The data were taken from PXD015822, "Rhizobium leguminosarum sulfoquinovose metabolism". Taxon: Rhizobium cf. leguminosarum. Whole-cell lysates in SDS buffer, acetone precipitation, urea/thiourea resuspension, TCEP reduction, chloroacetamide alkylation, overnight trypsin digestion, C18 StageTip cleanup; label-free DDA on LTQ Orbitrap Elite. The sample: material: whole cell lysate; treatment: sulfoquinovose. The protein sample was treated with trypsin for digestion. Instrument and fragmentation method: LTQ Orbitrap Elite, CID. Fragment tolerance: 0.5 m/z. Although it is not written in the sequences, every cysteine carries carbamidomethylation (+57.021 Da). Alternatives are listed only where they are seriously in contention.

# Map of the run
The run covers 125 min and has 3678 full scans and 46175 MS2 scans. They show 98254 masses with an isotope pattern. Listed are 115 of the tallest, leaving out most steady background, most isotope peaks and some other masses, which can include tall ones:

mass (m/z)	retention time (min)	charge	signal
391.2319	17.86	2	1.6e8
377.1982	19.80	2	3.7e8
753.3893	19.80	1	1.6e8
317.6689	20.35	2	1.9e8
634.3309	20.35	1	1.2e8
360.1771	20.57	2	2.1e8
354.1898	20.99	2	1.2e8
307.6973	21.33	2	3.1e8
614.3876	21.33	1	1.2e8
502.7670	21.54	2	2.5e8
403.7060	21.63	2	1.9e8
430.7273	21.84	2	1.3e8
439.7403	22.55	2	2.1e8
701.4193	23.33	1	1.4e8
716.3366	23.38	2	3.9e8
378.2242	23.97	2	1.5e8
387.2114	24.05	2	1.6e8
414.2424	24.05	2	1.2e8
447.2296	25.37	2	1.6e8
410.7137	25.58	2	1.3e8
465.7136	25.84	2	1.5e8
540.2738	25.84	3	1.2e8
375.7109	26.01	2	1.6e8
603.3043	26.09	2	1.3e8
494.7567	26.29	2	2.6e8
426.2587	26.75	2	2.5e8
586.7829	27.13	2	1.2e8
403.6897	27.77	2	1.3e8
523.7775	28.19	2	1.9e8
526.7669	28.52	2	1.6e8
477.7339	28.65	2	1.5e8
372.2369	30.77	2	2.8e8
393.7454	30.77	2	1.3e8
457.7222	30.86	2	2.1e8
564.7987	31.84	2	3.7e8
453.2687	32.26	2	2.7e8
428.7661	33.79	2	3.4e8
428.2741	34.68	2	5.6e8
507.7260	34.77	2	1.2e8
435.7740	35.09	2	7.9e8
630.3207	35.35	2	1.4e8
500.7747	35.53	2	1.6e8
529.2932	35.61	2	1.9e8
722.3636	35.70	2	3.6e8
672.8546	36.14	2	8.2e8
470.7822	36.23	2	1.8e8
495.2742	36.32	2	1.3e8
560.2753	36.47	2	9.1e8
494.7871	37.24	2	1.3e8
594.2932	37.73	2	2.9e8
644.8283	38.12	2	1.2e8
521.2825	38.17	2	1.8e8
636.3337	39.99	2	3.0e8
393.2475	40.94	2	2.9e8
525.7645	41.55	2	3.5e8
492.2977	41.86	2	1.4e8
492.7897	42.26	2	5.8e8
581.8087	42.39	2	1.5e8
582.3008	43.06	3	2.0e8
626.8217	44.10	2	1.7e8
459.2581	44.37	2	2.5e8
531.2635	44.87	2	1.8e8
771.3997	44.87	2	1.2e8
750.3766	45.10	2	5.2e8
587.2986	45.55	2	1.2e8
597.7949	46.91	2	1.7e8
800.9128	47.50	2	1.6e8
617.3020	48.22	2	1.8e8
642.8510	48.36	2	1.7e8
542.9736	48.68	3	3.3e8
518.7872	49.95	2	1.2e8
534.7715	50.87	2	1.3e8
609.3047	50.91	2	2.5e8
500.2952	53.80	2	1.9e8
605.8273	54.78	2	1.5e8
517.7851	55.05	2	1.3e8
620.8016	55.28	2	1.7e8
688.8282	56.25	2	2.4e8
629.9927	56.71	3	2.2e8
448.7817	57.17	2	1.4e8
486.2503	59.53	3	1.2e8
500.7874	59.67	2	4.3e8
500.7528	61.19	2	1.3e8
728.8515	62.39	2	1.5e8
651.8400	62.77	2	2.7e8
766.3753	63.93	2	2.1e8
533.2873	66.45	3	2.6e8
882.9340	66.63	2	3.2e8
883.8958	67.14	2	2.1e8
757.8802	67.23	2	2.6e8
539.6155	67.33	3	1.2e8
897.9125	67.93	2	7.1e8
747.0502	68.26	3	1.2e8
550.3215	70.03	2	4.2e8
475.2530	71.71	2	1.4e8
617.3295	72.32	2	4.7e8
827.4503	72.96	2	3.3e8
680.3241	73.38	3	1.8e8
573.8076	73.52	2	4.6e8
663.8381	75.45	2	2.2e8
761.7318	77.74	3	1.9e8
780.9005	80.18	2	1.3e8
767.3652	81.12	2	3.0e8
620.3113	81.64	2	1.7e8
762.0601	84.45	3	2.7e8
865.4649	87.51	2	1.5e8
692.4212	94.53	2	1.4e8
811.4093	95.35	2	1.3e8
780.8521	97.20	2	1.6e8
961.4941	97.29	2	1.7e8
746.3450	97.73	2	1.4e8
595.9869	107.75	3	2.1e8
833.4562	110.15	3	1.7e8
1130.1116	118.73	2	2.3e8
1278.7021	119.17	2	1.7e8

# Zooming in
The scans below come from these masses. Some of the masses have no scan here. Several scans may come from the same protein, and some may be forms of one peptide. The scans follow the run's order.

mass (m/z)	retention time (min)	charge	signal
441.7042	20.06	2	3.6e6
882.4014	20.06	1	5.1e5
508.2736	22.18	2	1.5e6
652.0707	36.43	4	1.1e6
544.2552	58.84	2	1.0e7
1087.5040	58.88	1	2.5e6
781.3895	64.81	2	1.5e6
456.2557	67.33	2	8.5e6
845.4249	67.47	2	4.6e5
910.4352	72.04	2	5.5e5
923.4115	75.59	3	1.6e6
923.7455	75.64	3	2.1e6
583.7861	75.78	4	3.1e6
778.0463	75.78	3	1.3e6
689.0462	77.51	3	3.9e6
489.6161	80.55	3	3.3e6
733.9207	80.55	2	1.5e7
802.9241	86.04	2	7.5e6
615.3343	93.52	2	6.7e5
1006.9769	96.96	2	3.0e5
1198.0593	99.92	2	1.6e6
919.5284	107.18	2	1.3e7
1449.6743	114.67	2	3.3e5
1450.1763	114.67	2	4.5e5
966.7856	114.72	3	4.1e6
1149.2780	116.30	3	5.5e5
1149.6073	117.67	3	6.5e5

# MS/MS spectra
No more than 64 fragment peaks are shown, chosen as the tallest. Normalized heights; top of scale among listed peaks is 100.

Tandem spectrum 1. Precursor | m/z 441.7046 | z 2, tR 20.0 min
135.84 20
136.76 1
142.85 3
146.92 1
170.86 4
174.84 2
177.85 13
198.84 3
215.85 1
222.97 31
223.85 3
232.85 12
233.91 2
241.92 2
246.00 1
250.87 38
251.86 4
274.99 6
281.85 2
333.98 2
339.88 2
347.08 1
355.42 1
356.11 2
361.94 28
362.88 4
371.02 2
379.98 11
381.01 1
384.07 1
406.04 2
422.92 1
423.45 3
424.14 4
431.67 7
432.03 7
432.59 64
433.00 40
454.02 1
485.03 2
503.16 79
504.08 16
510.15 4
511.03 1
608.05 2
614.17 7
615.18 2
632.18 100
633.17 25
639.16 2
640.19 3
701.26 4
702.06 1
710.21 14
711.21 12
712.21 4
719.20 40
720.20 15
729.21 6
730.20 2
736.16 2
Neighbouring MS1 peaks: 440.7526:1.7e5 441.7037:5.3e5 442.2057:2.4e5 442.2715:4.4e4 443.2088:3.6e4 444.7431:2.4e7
Top hit: YSEPMGAK
Certainty: 0.99
Protein: a variant or close relative of Proline--tRNA ligase (proS, B5ZYN2, Rhizobium leguminosarum)
Interpreted peaks: a_2 222.97, b_2-H2O 232.85, b_2 250.87, y_3 274.99, b_3-H2O 361.94, b_3-H2O isotope 362.88, b_3 379.98, b_3 isotope 381.01, p-H2O++ 432.59, y_5 503.16, y_5 isotope 504.08, b_5 608.05, y_6-H2O 614.17, y_6 632.18, y_6 isotope 633.17, y_7-H2O 701.26, y_7-H2O isotope 702.06, y_7 719.20, y_7 isotope 720.20, b_7 736.16

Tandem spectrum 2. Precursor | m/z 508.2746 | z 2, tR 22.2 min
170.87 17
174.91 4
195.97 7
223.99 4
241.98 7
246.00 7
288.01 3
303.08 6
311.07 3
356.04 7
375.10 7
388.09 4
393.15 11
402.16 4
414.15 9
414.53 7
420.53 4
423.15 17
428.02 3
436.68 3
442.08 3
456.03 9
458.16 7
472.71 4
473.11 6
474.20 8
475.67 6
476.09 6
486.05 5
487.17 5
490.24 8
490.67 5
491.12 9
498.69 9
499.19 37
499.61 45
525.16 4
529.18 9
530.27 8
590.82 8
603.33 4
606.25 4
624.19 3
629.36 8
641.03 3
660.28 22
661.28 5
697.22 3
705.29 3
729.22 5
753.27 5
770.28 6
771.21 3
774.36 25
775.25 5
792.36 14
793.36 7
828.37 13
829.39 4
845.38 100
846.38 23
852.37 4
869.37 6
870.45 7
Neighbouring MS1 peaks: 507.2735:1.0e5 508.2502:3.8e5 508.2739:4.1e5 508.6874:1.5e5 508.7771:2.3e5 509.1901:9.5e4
Top hit: AVANGEVEVK
Certainty: 0.99
Protein: Proline--tRNA ligase (proS, B5ZYN2, Rhizobium leguminosarum)
Interpreted peaks: b_3-H2O 223.99, b_3 241.98, b_4 356.04, y_3 375.10, y_8-H2O++ 414.15, y_8++ 423.15, y_9++ 472.71, y_4 474.20, p-H2O++ 499.61, b_6-NH3 525.16, y_5 603.33, b_7-NH3 624.19, y_6 660.28, y_6 isotope 661.28, b_8-NH3 753.27, b_8 770.28, b_8 isotope 771.21, y_7 774.36, y_7 isotope 775.25, y_8-NH3 828.37, y_8-NH3 isotope 829.39, y_8 845.38, y_8 isotope 846.38, b_9-NH3 852.37, b_9 869.37

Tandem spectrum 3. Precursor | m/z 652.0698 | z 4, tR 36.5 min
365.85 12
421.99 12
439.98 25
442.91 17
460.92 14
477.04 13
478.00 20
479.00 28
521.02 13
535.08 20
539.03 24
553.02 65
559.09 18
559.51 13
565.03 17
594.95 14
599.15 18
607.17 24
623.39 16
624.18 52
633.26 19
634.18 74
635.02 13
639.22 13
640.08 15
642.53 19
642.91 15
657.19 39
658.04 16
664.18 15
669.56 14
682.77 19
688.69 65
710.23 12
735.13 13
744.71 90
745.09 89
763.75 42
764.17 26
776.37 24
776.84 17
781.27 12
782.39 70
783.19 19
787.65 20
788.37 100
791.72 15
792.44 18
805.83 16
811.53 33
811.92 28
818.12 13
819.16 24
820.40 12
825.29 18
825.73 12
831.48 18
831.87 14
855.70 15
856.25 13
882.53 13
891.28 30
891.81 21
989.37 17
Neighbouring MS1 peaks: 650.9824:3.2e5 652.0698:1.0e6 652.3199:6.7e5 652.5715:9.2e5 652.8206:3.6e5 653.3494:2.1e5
Top hit: unidentified

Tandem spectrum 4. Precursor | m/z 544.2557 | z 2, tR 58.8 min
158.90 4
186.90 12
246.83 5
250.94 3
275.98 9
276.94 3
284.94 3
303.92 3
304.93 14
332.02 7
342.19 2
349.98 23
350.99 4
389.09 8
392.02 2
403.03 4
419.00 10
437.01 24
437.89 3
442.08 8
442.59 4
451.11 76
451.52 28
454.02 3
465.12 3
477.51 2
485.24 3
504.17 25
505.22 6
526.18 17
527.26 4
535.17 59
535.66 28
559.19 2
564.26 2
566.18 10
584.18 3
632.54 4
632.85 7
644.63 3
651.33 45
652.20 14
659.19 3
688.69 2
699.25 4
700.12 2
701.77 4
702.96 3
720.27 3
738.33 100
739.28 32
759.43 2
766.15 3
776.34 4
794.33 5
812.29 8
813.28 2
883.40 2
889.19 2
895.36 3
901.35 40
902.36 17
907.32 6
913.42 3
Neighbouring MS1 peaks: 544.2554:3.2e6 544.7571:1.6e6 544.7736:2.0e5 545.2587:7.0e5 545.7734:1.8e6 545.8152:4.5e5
Top hit: DAYSFDLTR
Certainty: 0.99
Protein: Proline--tRNA ligase (proS, B5ZYN2, Rhizobium leguminosarum)
Interpreted peaks: a_2 158.90, b_2 186.90, y_2 275.98, b_3-H2O 332.02, b_3 349.98, b_3 isotope 350.99, y_3 389.09, b_4-H2O 419.00, b_4 437.01, b_4 isotope 437.89, y_7++ 451.11, y_4 504.17, y_4 isotope 505.22, p-H2O++ 535.17, b_5-H2O 566.18, b_5 584.18, y_5 651.33, y_5 isotope 652.20, b_6 699.25, b_6 isotope 700.12, y_6-H2O 720.27, y_6 738.33, y_6 isotope 739.28, b_7 812.29, b_7 isotope 813.28, y_7-H2O 883.40, b_8-H2O 895.36, y_7 901.35, y_7 isotope 902.36, b_8 913.42

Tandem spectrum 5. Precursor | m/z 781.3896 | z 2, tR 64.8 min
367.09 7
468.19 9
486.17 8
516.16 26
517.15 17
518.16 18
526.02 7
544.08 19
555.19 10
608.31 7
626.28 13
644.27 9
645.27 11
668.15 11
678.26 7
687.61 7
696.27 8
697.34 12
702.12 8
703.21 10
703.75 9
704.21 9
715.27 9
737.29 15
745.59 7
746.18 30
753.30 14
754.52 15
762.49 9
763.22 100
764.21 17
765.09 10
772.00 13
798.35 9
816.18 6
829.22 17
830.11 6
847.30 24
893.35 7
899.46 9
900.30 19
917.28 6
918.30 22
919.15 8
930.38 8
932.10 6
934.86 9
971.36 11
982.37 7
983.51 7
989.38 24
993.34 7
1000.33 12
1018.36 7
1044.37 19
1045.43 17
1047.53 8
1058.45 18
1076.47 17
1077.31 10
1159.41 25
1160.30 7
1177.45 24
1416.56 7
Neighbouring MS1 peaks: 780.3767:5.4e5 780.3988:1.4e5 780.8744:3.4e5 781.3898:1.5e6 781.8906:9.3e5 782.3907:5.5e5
Top hit: unassigned

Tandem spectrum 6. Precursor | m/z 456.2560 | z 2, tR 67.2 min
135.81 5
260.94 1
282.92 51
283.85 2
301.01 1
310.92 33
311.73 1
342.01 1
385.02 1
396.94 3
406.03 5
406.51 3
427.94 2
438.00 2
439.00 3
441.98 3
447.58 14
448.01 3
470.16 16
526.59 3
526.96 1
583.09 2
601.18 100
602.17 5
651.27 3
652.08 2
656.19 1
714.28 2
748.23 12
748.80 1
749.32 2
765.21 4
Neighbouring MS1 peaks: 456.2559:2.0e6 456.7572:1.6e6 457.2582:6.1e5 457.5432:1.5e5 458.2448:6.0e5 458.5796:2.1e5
Top hit: YFMPILK
Certainty: 0.99
Protein: Proline--tRNA ligase (proS, B5ZYN2, Rhizobium leguminosarum)
Interpreted peaks: a_2 282.92, b_2 310.92, b_3 441.98, y_4 470.16, y_5-H2O 583.09, y_5 601.18, y_5 isotope 602.17, y_6 748.23, b_6 765.21

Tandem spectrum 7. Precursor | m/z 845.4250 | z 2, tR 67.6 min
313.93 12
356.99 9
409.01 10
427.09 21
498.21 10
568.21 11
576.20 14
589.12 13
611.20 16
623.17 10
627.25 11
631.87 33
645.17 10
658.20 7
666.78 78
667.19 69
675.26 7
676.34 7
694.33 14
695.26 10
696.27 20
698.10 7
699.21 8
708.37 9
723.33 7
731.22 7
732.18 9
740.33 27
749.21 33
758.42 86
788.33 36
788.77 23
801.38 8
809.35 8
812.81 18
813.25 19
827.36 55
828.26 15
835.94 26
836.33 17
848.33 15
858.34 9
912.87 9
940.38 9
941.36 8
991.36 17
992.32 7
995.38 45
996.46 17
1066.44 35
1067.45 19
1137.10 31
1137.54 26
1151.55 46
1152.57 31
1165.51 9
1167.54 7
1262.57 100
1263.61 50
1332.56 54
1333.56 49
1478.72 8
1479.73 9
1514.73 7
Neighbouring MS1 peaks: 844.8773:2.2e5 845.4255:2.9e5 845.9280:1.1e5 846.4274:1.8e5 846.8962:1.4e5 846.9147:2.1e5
Top hit: LPSEPVAFVCNAATGR isolated at M+1
Certainty: 0.99
Protein: uroporphyrinogen-III C-methyltransferase (A4A59_18540, A0A154IIH4, Rhizobium leguminosarum)
Interpreted peaks: b_4-H2O 409.01, b_4 427.09, y_9++ 498.21, y_6 589.12, b_6 623.17, y_12++ 631.87, b_7 694.33, y_13++ 696.27, y_7-H2O 731.22, y_7-NH3 732.18, y_7 749.21, y_15++ 788.33, p-H2O++ 835.94, y_8 848.33, b_9 940.38, y_9 995.38, y_9 isotope 996.46, y_10 1066.44, y_10 isotope 1067.45, y_11 1165.51, y_12 1262.57, y_12 isotope 1263.61, y_14 1478.72, y_14 isotope 1479.73, b_15 1514.73

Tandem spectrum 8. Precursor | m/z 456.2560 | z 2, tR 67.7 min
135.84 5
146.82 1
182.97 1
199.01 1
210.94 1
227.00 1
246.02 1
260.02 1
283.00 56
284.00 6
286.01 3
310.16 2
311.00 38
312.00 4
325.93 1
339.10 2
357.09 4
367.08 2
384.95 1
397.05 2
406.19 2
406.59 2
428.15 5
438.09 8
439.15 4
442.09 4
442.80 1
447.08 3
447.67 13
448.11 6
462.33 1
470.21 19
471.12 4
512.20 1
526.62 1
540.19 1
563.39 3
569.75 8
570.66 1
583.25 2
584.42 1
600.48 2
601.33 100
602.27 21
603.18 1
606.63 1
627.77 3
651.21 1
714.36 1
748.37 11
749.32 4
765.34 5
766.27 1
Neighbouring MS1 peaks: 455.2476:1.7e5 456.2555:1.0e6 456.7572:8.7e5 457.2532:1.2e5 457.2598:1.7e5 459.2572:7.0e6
Same precursor as scan 6. The peaks in common include scan 6's b_2, b_3, b_6, y_4, y_5 and y_6.
Top hit: YFMPILK
Certainty: 0.98
Protein: Proline--tRNA ligase (proS, B5ZYN2, Rhizobium leguminosarum)
Interpreted peaks: a_2 283.00, b_2 311.00, b_3 442.09, y_4 470.21, y_4 isotope 471.12, y_5 601.33, y_5 isotope 602.27, y_6 748.37, y_6 isotope 749.32, b_6 765.34, b_6 isotope 766.27

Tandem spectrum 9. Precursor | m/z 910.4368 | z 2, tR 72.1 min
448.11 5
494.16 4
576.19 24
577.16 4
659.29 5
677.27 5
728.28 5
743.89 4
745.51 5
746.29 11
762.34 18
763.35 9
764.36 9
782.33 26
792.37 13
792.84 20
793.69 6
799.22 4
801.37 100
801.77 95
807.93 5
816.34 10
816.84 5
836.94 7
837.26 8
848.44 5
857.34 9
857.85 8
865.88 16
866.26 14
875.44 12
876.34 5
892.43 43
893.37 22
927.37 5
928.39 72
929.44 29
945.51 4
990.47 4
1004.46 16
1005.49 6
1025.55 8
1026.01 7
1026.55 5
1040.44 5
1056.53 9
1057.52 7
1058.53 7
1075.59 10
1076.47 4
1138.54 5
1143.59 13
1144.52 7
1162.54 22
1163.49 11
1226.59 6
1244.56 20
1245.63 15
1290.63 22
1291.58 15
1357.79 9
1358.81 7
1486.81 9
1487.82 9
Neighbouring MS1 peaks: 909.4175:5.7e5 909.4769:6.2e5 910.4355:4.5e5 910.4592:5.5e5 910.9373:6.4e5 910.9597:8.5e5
Top hit: SMPTLQSAELWQESGR
Certainty: 0.99
Protein: Proline--tRNA ligase (proS, B5ZYN2, Rhizobium leguminosarum)
Interpreted peaks: y_4 448.11, y_5 576.19, y_5 isotope 577.16, b_7-NH3 728.28, y_13-H2O++ 743.89, y_6 762.34, y_6 isotope 763.35, y_14-H2O++ 792.37, y_14++ 801.37, b_8 816.34, y_7-H2O 857.34, y_7 875.44, y_7 isotope 876.34, b_9-H2O 927.37, b_9-NH3 928.39, b_9-NH3 isotope 929.44, b_9 945.51, y_8 1004.46, y_8 isotope 1005.49, b_10-H2O 1040.44, y_9 1075.59, y_9 isotope 1076.47, y_10 1162.54, y_10 isotope 1163.49, b_11-H2O 1226.59, b_11 1244.56, b_11 isotope 1245.63, y_11 1290.63, y_11 isotope 1291.58, y_13-H2O 1486.81, y_13-H2O isotope 1487.82

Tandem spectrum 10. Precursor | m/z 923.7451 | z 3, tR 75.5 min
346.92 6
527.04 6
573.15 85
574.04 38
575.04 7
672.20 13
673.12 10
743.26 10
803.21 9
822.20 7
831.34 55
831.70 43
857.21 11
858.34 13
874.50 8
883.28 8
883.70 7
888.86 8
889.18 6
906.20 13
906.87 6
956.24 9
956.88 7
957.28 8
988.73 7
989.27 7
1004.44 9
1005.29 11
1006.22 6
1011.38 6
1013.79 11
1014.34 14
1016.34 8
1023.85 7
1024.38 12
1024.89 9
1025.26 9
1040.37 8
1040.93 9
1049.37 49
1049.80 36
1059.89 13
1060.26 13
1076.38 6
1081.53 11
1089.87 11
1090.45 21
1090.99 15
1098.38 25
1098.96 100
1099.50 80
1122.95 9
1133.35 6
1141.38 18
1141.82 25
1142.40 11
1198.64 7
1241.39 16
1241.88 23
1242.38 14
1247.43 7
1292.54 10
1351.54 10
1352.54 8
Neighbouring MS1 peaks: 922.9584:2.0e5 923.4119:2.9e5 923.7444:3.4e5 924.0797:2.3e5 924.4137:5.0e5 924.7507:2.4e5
Top hit: WTSLYAATSEMHDEAAFN(+0.98)AVPEGDR
Certainty: 0.70
Protein: Proline--tRNA ligase (proS, B5ZYN2, Rhizobium leguminosarum), if the peptide is right
Interpreted peaks: y_5 573.15, y_5 isotope 574.04, y_6 672.20, y_7 743.26, y_8 858.34, b_16++ 883.28, b_17++ 956.24, y_18++ 989.27, y_9 1005.29, y_9 isotope 1006.22, b_18++ 1014.34, y_19++ 1024.38, b_19-H2O++ 1040.37, b_19++ 1049.37, y_20++ 1060.26, y_10 1076.38, b_20-H2O++ 1089.87, b_20++ 1098.96, y_21++ 1141.82, y_23++ 1241.88, y_24++ 1292.54

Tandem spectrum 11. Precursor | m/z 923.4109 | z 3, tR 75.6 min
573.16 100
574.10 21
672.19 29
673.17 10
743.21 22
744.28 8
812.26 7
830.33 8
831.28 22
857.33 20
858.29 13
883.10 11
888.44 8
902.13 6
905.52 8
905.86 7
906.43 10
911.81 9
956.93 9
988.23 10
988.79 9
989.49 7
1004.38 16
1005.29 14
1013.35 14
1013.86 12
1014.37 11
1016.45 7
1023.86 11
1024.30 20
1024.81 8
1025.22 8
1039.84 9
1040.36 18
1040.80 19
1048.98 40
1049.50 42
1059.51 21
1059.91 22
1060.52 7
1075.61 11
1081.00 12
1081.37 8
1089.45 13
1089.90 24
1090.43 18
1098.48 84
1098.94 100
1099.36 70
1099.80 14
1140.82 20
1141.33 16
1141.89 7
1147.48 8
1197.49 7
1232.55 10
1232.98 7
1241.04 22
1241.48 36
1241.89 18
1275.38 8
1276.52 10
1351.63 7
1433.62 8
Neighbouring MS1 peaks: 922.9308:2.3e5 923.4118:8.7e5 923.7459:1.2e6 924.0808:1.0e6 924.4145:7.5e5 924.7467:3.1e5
Top hit: WTSLYAATSEMHDEAAFNAVPEGDR
Certainty: 0.99
Protein: Proline--tRNA ligase (proS, B5ZYN2, Rhizobium leguminosarum)
Interpreted peaks: y_5 573.16, y_5 isotope 574.10, y_6 672.19, y_6 isotope 673.17, y_7 743.21, y_7 isotope 744.28, b_14++ 812.26, y_15++ 830.33, y_8 857.33, y_8 isotope 858.29, b_16++ 883.10, y_18++ 988.23, y_9 1004.38, b_18++ 1013.35, y_19++ 1023.86, b_19-H2O++ 1039.84, b_19++ 1048.98, y_20++ 1059.91, b_20-H2O++ 1089.45, b_20++ 1098.94, y_21++ 1140.82, y_22++ 1197.49, y_23++ 1241.04, b_11 1241.48, y_12 1275.38

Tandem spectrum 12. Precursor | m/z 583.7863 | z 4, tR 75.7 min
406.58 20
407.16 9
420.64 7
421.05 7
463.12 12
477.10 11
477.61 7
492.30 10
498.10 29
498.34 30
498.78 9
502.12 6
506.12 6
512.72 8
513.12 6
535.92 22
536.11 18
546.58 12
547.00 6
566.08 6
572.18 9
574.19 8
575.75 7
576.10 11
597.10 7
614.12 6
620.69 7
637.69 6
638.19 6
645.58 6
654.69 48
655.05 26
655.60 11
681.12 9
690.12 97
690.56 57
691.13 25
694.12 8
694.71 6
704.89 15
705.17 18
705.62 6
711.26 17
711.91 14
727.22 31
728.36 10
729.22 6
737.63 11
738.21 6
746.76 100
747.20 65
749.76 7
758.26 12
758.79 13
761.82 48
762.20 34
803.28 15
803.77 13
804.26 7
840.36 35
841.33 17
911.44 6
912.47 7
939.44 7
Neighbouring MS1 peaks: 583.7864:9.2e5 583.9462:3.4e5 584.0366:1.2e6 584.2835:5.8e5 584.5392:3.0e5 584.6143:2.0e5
Top hit: LSHEFIILADTGESEVFCHK
Certainty: 0.99
Protein: Proline--tRNA ligase (proS, B5ZYN2, Rhizobium leguminosarum)
Interpreted peaks: b_8++ 477.10, y_13+++ 498.34, y_14+++ 536.11, b_5 614.12, b_11++ 620.69, y_11++ 654.69, y_12++ 690.56, b_13-H2O++ 704.89, b_6 727.22, b_6 isotope 728.36, y_13++ 746.76, y_14++ 803.28, b_7 840.36, b_7 isotope 841.33

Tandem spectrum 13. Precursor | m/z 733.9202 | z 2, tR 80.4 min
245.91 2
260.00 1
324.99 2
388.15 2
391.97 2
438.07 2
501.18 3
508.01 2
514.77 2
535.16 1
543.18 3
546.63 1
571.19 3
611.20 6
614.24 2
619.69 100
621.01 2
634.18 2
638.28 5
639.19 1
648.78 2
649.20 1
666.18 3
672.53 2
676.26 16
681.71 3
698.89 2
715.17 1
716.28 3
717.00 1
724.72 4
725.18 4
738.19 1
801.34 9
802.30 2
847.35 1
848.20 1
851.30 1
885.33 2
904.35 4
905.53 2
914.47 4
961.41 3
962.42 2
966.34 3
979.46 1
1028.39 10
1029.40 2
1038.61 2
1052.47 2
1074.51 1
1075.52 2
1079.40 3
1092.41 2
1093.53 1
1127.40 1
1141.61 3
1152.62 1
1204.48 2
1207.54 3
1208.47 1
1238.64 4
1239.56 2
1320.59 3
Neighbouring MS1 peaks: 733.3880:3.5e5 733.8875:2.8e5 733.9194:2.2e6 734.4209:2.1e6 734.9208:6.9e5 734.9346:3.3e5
Top hit: DLPLNLYHIQLK
Certainty: 0.99
Protein: Proline--tRNA ligase (proS, B5ZYN2, Rhizobium leguminosarum)
Interpreted peaks: y_3 388.15, y_4 501.18, y_9++ 571.19, y_10++ 619.69, y_5 638.28, y_5 isotope 639.19, b_6 666.18, y_11++ 676.26, p-H2O++ 724.72, y_6 801.34, y_6 isotope 802.30, y_7 914.47, b_8 966.34, y_8 1028.39, y_8 isotope 1029.40, b_9 1079.40, y_9 1141.61, b_10 1207.54, b_10 isotope 1208.47, y_10 1238.64, y_10 isotope 1239.56, b_11 1320.59

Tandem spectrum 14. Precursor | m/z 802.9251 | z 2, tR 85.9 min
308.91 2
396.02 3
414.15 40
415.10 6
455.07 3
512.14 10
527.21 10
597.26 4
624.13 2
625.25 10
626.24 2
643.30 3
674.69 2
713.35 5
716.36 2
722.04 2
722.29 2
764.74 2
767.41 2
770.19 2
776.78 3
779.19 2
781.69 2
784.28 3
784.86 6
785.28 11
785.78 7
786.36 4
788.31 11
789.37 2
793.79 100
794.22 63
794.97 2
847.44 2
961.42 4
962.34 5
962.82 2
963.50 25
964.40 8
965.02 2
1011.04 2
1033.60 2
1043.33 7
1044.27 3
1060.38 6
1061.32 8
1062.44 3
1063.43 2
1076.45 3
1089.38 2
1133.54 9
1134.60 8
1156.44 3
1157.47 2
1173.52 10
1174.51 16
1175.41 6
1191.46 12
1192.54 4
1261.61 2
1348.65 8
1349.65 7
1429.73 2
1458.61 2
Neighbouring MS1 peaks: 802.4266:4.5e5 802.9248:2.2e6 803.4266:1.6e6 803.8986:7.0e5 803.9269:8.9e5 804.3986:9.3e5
Top hit: QQSQGIYSWLPLGK
Certainty: 0.99
Protein: Proline--tRNA ligase (proS, B5ZYN2, Rhizobium leguminosarum)
Interpreted peaks: y_4 414.15, y_4 isotope 415.10, b_4-NH3 455.07, b_5-NH3 512.14, y_5 527.21, b_6-H2O 624.13, b_6-NH3 625.25, b_6-NH3 isotope 626.24, y_6 713.35, b_7-NH3 788.31, b_7-NH3 isotope 789.37, p-H2O++ 793.79, y_8 963.50, y_8 isotope 964.40, b_9-H2O 1060.38, b_9-NH3 1061.32, b_9-NH3 isotope 1062.44, y_9 1076.45, y_10 1133.54, y_10 isotope 1134.60, b_10-H2O 1173.52, b_10-NH3 1174.51, b_10-NH3 isotope 1175.41, b_10 1191.46, b_10 isotope 1192.54, y_11 1261.61, y_12 1348.65, y_12 isotope 1349.65

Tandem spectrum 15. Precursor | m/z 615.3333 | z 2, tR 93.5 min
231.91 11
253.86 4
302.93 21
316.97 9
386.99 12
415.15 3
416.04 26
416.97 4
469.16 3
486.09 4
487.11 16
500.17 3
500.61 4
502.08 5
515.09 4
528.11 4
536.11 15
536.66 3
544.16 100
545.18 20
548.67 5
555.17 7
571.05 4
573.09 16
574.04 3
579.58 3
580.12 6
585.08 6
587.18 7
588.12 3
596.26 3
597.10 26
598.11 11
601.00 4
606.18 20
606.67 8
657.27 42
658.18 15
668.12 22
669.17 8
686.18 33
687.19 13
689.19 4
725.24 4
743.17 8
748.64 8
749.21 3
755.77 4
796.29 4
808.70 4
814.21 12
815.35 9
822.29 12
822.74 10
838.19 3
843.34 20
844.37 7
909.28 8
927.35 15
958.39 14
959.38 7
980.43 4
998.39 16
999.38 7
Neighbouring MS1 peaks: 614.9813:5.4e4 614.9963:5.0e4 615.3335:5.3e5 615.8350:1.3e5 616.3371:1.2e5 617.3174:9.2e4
Top hit: ASLDWLGALAGR
Certainty: 0.99
Protein: uroporphyrinogen-III C-methyltransferase (A4A59_18540, A0A154IIH4, Rhizobium leguminosarum)
Interpreted peaks: y_2 231.91, y_3 302.93, b_4 386.99, y_4 416.04, y_4 isotope 416.97, y_5-H2O 469.16, y_5 487.11, y_10++ 536.11, y_6 544.16, y_6 isotope 545.18, b_5-H2O 555.17, b_5 573.09, b_5 isotope 574.04, p-H2O++ 606.18, y_7 657.27, y_7 isotope 658.18, b_6-H2O 668.12, b_6-H2O isotope 669.17, b_6 686.18, b_6 isotope 687.19, b_7-H2O 725.24, b_7 743.17, b_8-H2O 796.29, b_8 814.21, y_8 843.34, y_8 isotope 844.37, b_9-H2O 909.28, b_9 927.35, y_9 958.39, y_9 isotope 959.38, b_10-H2O 980.43, b_10 998.39, b_10 isotope 999.38

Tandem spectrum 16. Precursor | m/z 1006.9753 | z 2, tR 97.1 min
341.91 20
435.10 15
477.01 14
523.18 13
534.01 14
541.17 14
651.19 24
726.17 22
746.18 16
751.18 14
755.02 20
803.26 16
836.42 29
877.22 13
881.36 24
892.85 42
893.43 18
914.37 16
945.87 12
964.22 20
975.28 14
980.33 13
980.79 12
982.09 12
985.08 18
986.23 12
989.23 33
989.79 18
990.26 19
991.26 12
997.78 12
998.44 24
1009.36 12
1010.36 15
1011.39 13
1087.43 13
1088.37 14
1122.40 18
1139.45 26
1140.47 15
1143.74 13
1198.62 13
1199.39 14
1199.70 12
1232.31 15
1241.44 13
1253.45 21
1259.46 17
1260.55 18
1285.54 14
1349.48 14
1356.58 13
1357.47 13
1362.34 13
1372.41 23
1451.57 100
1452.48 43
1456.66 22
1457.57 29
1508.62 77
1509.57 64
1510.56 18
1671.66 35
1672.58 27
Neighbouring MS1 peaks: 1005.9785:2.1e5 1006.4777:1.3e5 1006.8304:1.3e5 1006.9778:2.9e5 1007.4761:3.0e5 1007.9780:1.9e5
Top hit: PMLYGPTNEEMVTDIFR
Certainty: 0.99
Protein: Proline--tRNA ligase (proS, B5ZYN2, Rhizobium leguminosarum)
Interpreted peaks: y_3 435.10, y_5 651.19, y_12++ 726.17, y_13++ 755.02, y_14++ 836.42, y_7 881.36, y_15++ 892.85, p-H2O++ 997.78, y_8 1010.36, y_9-NH3 1122.40, y_9 1139.45, y_9 isotope 1140.47, y_10 1253.45, y_12 1451.57, y_12 isotope 1452.48, y_13 1508.62, y_13 isotope 1509.57, y_14 1671.66, y_14 isotope 1672.58

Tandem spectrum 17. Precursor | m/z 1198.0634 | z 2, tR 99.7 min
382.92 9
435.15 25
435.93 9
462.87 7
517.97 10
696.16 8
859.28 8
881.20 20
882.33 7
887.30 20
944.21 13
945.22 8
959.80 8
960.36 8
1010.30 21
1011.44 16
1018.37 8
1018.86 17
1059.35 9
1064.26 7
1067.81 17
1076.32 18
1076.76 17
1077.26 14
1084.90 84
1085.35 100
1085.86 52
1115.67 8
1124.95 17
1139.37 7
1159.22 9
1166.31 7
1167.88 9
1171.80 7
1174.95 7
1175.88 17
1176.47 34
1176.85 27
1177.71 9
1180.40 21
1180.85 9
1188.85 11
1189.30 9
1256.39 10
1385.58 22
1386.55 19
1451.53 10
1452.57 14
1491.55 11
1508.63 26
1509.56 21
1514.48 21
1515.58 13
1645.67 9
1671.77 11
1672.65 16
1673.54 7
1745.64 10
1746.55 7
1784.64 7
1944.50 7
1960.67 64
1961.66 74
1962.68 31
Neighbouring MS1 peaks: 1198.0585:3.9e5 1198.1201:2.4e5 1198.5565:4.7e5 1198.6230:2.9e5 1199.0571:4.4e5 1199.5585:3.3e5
Relative to scan 16, the neutral mass is about 382.18 Da heavier. Shared peaks include that scan's y_3, y_7, y_8, y_9, y_12, y_13 and y_14.
Top hit: (-17.03)-QDRPMLYGPTNEEMVTDIFR
Certainty: 0.90
Protein: Proline--tRNA ligase (proS, B5ZYN2, Rhizobium leguminosarum)
Interpreted peaks: b_3 382.92, y_3 435.15, a_6 696.16, a_7 859.28, y_7 881.20, y_7 isotope 882.33, b_7 887.30, b_8 944.21, b_8 isotope 945.22, y_8 1010.30, y_8 isotope 1011.44, y_18++ 1085.35, y_9 1139.37, p-H2O++ 1188.85, b_11 1256.39, b_12 1385.58, b_12 isotope 1386.55, y_12 1451.53, y_13-NH3 1491.55, y_13 1508.63, y_13 isotope 1509.56, b_13 1514.48, b_13 isotope 1515.58, b_14 1645.67, y_14 1671.77, y_15 1784.64, b_17 1960.67, b_17 isotope 1961.66

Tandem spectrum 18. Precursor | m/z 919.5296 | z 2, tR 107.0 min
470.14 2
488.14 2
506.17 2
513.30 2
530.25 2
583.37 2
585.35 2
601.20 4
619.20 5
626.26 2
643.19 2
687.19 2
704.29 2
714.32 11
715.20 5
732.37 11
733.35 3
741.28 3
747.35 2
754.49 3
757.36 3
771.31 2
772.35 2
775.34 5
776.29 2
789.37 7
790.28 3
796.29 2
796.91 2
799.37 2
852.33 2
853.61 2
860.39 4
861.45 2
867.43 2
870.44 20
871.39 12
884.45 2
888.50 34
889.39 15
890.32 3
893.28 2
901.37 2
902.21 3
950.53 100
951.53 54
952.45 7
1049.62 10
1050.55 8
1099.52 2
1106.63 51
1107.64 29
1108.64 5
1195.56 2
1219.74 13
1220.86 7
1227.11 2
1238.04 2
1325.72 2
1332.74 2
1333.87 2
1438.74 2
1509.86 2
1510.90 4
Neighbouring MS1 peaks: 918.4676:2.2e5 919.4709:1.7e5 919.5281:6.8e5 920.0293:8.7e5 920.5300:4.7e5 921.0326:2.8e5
Top hit: FATADLIGVPVQIIAGPR
Certainty: 0.99
Protein: a variant or close relative of Proline--tRNA ligase (proS, B5ZYN2, Rhizobium leguminosarum)
Interpreted peaks: b_5-H2O 488.14, b_5 506.17, y_5 513.30, b_6-H2O 601.20, b_6 619.20, b_7-H2O 714.32, b_7-H2O isotope 715.20, b_7 732.37, b_7 isotope 733.35, y_7 754.49, b_8 789.37, b_8 isotope 790.28, a_9 860.39, b_9-H2O 870.44, b_9-H2O isotope 871.39, b_9 888.50, b_9 isotope 889.39, y_9 950.53, y_9 isotope 951.53, y_10 1049.62, y_10 isotope 1050.55, y_11 1106.63, y_11 isotope 1107.64, y_12 1219.74, y_12 isotope 1220.86, b_13 1325.72, y_13 1332.74, y_13 isotope 1333.87, b_15 1509.86

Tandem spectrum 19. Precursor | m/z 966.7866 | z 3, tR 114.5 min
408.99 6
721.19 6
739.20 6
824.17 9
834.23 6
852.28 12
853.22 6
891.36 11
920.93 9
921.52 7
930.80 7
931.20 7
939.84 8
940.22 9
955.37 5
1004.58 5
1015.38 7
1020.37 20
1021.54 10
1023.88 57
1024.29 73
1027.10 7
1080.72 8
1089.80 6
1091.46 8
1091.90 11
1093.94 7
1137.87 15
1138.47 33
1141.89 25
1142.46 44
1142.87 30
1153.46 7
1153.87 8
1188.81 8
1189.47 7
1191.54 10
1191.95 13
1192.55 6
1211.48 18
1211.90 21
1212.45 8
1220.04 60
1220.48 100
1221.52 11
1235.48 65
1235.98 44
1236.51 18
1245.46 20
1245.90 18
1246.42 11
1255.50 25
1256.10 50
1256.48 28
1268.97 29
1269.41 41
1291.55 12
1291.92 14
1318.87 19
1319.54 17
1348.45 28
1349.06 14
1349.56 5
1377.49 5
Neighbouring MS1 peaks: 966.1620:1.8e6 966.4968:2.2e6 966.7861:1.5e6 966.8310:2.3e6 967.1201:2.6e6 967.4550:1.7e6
Top hit: DFVDFDIPGAHTDFDSVEGLQAIFDK
Certainty: 0.99
Protein: a variant or close relative of Proline--tRNA ligase (proS, B5ZYN2, Rhizobium leguminosarum)
Interpreted peaks: b_6 739.20, b_7 852.28, b_7 isotope 853.22, y_8 891.36, a_8 921.52, b_17++ 940.22, b_18++ 1004.58, y_9 1020.37, y_9 isotope 1021.54, y_19++ 1024.29, b_20++ 1089.80, y_21++ 1138.47, b_21++ 1153.87, y_22++ 1211.90, b_23++ 1245.46, y_23++ 1269.41, y_24++ 1318.87, b_24++ 1319.54

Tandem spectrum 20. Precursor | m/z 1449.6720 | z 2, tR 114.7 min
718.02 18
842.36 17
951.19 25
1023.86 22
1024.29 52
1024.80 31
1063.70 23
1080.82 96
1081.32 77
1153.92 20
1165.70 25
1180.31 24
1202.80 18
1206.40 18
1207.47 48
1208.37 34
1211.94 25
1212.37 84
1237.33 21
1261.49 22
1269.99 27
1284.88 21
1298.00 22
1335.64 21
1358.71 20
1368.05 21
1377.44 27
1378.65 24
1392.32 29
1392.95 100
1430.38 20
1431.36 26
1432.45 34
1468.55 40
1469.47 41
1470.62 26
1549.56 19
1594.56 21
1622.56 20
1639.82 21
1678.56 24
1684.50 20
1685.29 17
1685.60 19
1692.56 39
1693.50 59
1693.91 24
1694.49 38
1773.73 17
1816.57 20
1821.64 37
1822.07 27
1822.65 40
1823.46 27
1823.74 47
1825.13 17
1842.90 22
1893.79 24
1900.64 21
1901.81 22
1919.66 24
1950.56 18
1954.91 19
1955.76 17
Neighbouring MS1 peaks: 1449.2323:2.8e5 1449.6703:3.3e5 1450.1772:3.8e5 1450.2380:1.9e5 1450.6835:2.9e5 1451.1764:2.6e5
Top hit: DFVDFDIPGAHTDFDSVEGLQAIFDK
Certainty: 0.90
Protein: a variant or close relative of Proline--tRNA ligase (proS, B5ZYN2, Rhizobium leguminosarum)
Interpreted peaks: y_19++ 1024.29, y_20++ 1080.82, y_11 1206.40, y_25++ 1392.32, b_13 1430.38, y_13 1468.55, y_13 isotope 1469.47, y_15 1684.50, b_15 1692.56, y_16 1821.64

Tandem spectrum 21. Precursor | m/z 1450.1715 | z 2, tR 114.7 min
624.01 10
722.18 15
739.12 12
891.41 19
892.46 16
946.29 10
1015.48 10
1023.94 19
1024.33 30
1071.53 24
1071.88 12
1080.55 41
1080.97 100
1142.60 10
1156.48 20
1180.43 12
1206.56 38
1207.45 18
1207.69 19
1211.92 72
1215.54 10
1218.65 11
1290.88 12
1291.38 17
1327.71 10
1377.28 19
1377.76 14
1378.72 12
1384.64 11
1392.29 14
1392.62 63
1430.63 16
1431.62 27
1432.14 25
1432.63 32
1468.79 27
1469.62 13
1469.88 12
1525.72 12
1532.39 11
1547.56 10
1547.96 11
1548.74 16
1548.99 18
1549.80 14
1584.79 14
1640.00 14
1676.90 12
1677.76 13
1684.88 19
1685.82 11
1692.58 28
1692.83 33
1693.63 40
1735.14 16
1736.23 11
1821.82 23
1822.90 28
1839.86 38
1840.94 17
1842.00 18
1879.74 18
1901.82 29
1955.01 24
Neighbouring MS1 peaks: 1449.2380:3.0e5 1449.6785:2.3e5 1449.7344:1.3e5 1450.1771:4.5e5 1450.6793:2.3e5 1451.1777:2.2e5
Top hit: no reliable match

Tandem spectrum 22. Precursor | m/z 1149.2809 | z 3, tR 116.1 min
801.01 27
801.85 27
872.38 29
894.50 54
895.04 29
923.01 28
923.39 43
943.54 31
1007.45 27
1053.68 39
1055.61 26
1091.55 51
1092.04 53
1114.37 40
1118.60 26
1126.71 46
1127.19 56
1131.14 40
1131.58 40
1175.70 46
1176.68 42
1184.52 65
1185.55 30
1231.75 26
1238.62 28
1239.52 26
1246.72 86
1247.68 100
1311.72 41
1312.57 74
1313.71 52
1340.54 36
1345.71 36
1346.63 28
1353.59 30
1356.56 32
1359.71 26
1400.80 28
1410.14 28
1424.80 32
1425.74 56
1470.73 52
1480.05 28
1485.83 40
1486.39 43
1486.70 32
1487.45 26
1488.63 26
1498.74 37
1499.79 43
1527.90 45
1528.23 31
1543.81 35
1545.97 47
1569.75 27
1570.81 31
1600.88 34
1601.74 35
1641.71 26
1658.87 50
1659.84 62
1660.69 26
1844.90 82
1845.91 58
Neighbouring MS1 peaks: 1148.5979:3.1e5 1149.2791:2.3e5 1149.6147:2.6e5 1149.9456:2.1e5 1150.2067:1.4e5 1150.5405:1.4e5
Top hit: LVPAIIEASHDDNGIIWPASVAPFDIVVINMK isolated at M+1
Certainty: 0.85
Protein: Proline--tRNA ligase (proS, B5ZYN2, Rhizobium leguminosarum)
Interpreted peaks: y_15++ 801.01, b_9 894.50, b_17++ 923.39, y_18++ or b_19++ 1007.45, a_11 1118.60, y_10 1175.70, y_10 isotope 1176.68, b_23++ 1184.52, y_11 1246.72, y_12 1345.71, y_12 isotope 1346.63, b_28++ 1470.73, y_15 1600.88, y_15 isotope 1601.74, b_16 1658.87, b_16 isotope 1659.84, b_17 1844.90, b_17 isotope 1845.91

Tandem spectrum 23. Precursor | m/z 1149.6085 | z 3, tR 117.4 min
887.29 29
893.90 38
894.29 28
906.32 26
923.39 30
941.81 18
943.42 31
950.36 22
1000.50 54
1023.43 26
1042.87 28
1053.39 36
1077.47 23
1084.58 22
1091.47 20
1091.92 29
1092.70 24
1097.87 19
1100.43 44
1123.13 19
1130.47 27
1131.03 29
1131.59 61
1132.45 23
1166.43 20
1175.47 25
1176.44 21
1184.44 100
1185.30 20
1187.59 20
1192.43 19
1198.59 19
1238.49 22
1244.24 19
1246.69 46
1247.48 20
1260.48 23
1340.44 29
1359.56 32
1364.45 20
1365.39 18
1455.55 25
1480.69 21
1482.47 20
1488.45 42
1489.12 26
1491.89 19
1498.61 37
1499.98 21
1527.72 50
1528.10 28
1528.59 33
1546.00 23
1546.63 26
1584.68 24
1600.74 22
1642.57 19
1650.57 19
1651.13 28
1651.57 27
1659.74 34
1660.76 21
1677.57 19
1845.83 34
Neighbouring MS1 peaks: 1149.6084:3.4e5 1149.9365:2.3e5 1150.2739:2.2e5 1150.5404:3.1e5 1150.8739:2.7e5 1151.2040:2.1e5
Top hit: LVPAIIEASHDDN(+0.98)GIIWPASVAPFDIVVINMK isolated at M+1
Certainty: 0.35
Protein: Proline--tRNA ligase (proS, B5ZYN2, Rhizobium leguminosarum), if the peptide is right
Interpreted peaks: y_16++ 893.90, b_17++ 923.39, y_17++ 950.36, b_21++ 1100.43, y_10 1175.47, y_10 isotope 1176.44, b_23++ 1184.44, y_11 1246.69, b_13-NH3 1359.56, b_29++ 1527.72, b_15 1546.63, b_30++ 1584.68, y_15 1600.74, b_31++ 1650.57, b_16 1659.74, b_16 isotope 1660.76, b_17 1845.83

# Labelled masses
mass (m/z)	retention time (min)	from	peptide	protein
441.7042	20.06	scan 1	YSEPMGAK	a variant or close relative of proS
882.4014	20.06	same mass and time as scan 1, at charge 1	YSEPMGAK	a variant or close relative of proS
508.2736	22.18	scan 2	AVANGEVEVK	proS
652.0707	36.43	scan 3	unassigned	-
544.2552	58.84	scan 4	DAYSFDLTR	proS
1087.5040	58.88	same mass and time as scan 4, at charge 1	DAYSFDLTR	proS
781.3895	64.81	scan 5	unassigned	-
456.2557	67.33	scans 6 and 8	YFMPILK	proS
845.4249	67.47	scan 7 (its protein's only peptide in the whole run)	LPSEPVAFVCNAATGR isolated at M+1	uroporphyrinogen-III C-methyltransferase (A0A154IIH4) (rests on one peptide)
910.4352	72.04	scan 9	SMPTLQSAELWQESGR	proS
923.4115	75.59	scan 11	WTSLYAATSEMHDEAAFNAVPEGDR	proS
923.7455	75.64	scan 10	WTSLYAATSEMHDEAAFN(+0.98)AVPEGDR (uncertain)	proS, if the peptide is right
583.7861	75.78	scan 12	LSHEFIILADTGESEVFCHK	proS
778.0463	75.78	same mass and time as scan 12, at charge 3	LSHEFIILADTGESEVFCHK	proS
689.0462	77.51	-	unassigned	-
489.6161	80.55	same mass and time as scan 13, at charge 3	DLPLNLYHIQLK	proS
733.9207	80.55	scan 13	DLPLNLYHIQLK	proS
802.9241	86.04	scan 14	QQSQGIYSWLPLGK	proS
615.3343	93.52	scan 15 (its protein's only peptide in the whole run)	ASLDWLGALAGR	uroporphyrinogen-III C-methyltransferase (A0A154IIH4) (rests on one peptide)
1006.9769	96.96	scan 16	PMLYGPTNEEMVTDIFR	proS
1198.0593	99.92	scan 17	(-17.03)-QDRPMLYGPTNEEMVTDIFR	proS
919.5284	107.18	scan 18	FATADLIGVPVQIIAGPR	a variant or close relative of proS
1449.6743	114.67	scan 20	DFVDFDIPGAHTDFDSVEGLQAIFDK	a variant or close relative of proS
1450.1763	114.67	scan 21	unassigned	-
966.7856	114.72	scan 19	DFVDFDIPGAHTDFDSVEGLQAIFDK	a variant or close relative of proS
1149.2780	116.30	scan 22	LVPAIIEASHDDNGIIWPASVAPFDIVVINMK isolated at M+1	proS
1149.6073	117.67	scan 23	LVPAIIEASHDDN(+0.98)GIIWPASVAPFDIVVINMK isolated at M+1 (only a guess)	proS, if the peptide is right

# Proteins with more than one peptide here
- Scans 1, 2, 4, 6, 8, 9, 11, 12, 13, 14, 16, 17, 18, 19, 20 and 22: 14 peptides of Proline--tRNA ligase (proS, B5ZYN2, Rhizobium leguminosarum) or of its close relatives. Scans 10 and 23 may belong here too.
- Scans 7 and 15: 2 peptides of uroporphyrinogen-III C-methyltransferase (A4A59_18540, A0A154IIH4, Rhizobium leguminosarum). These scans cover residues 202-217 and 253-264 of its 279 residues.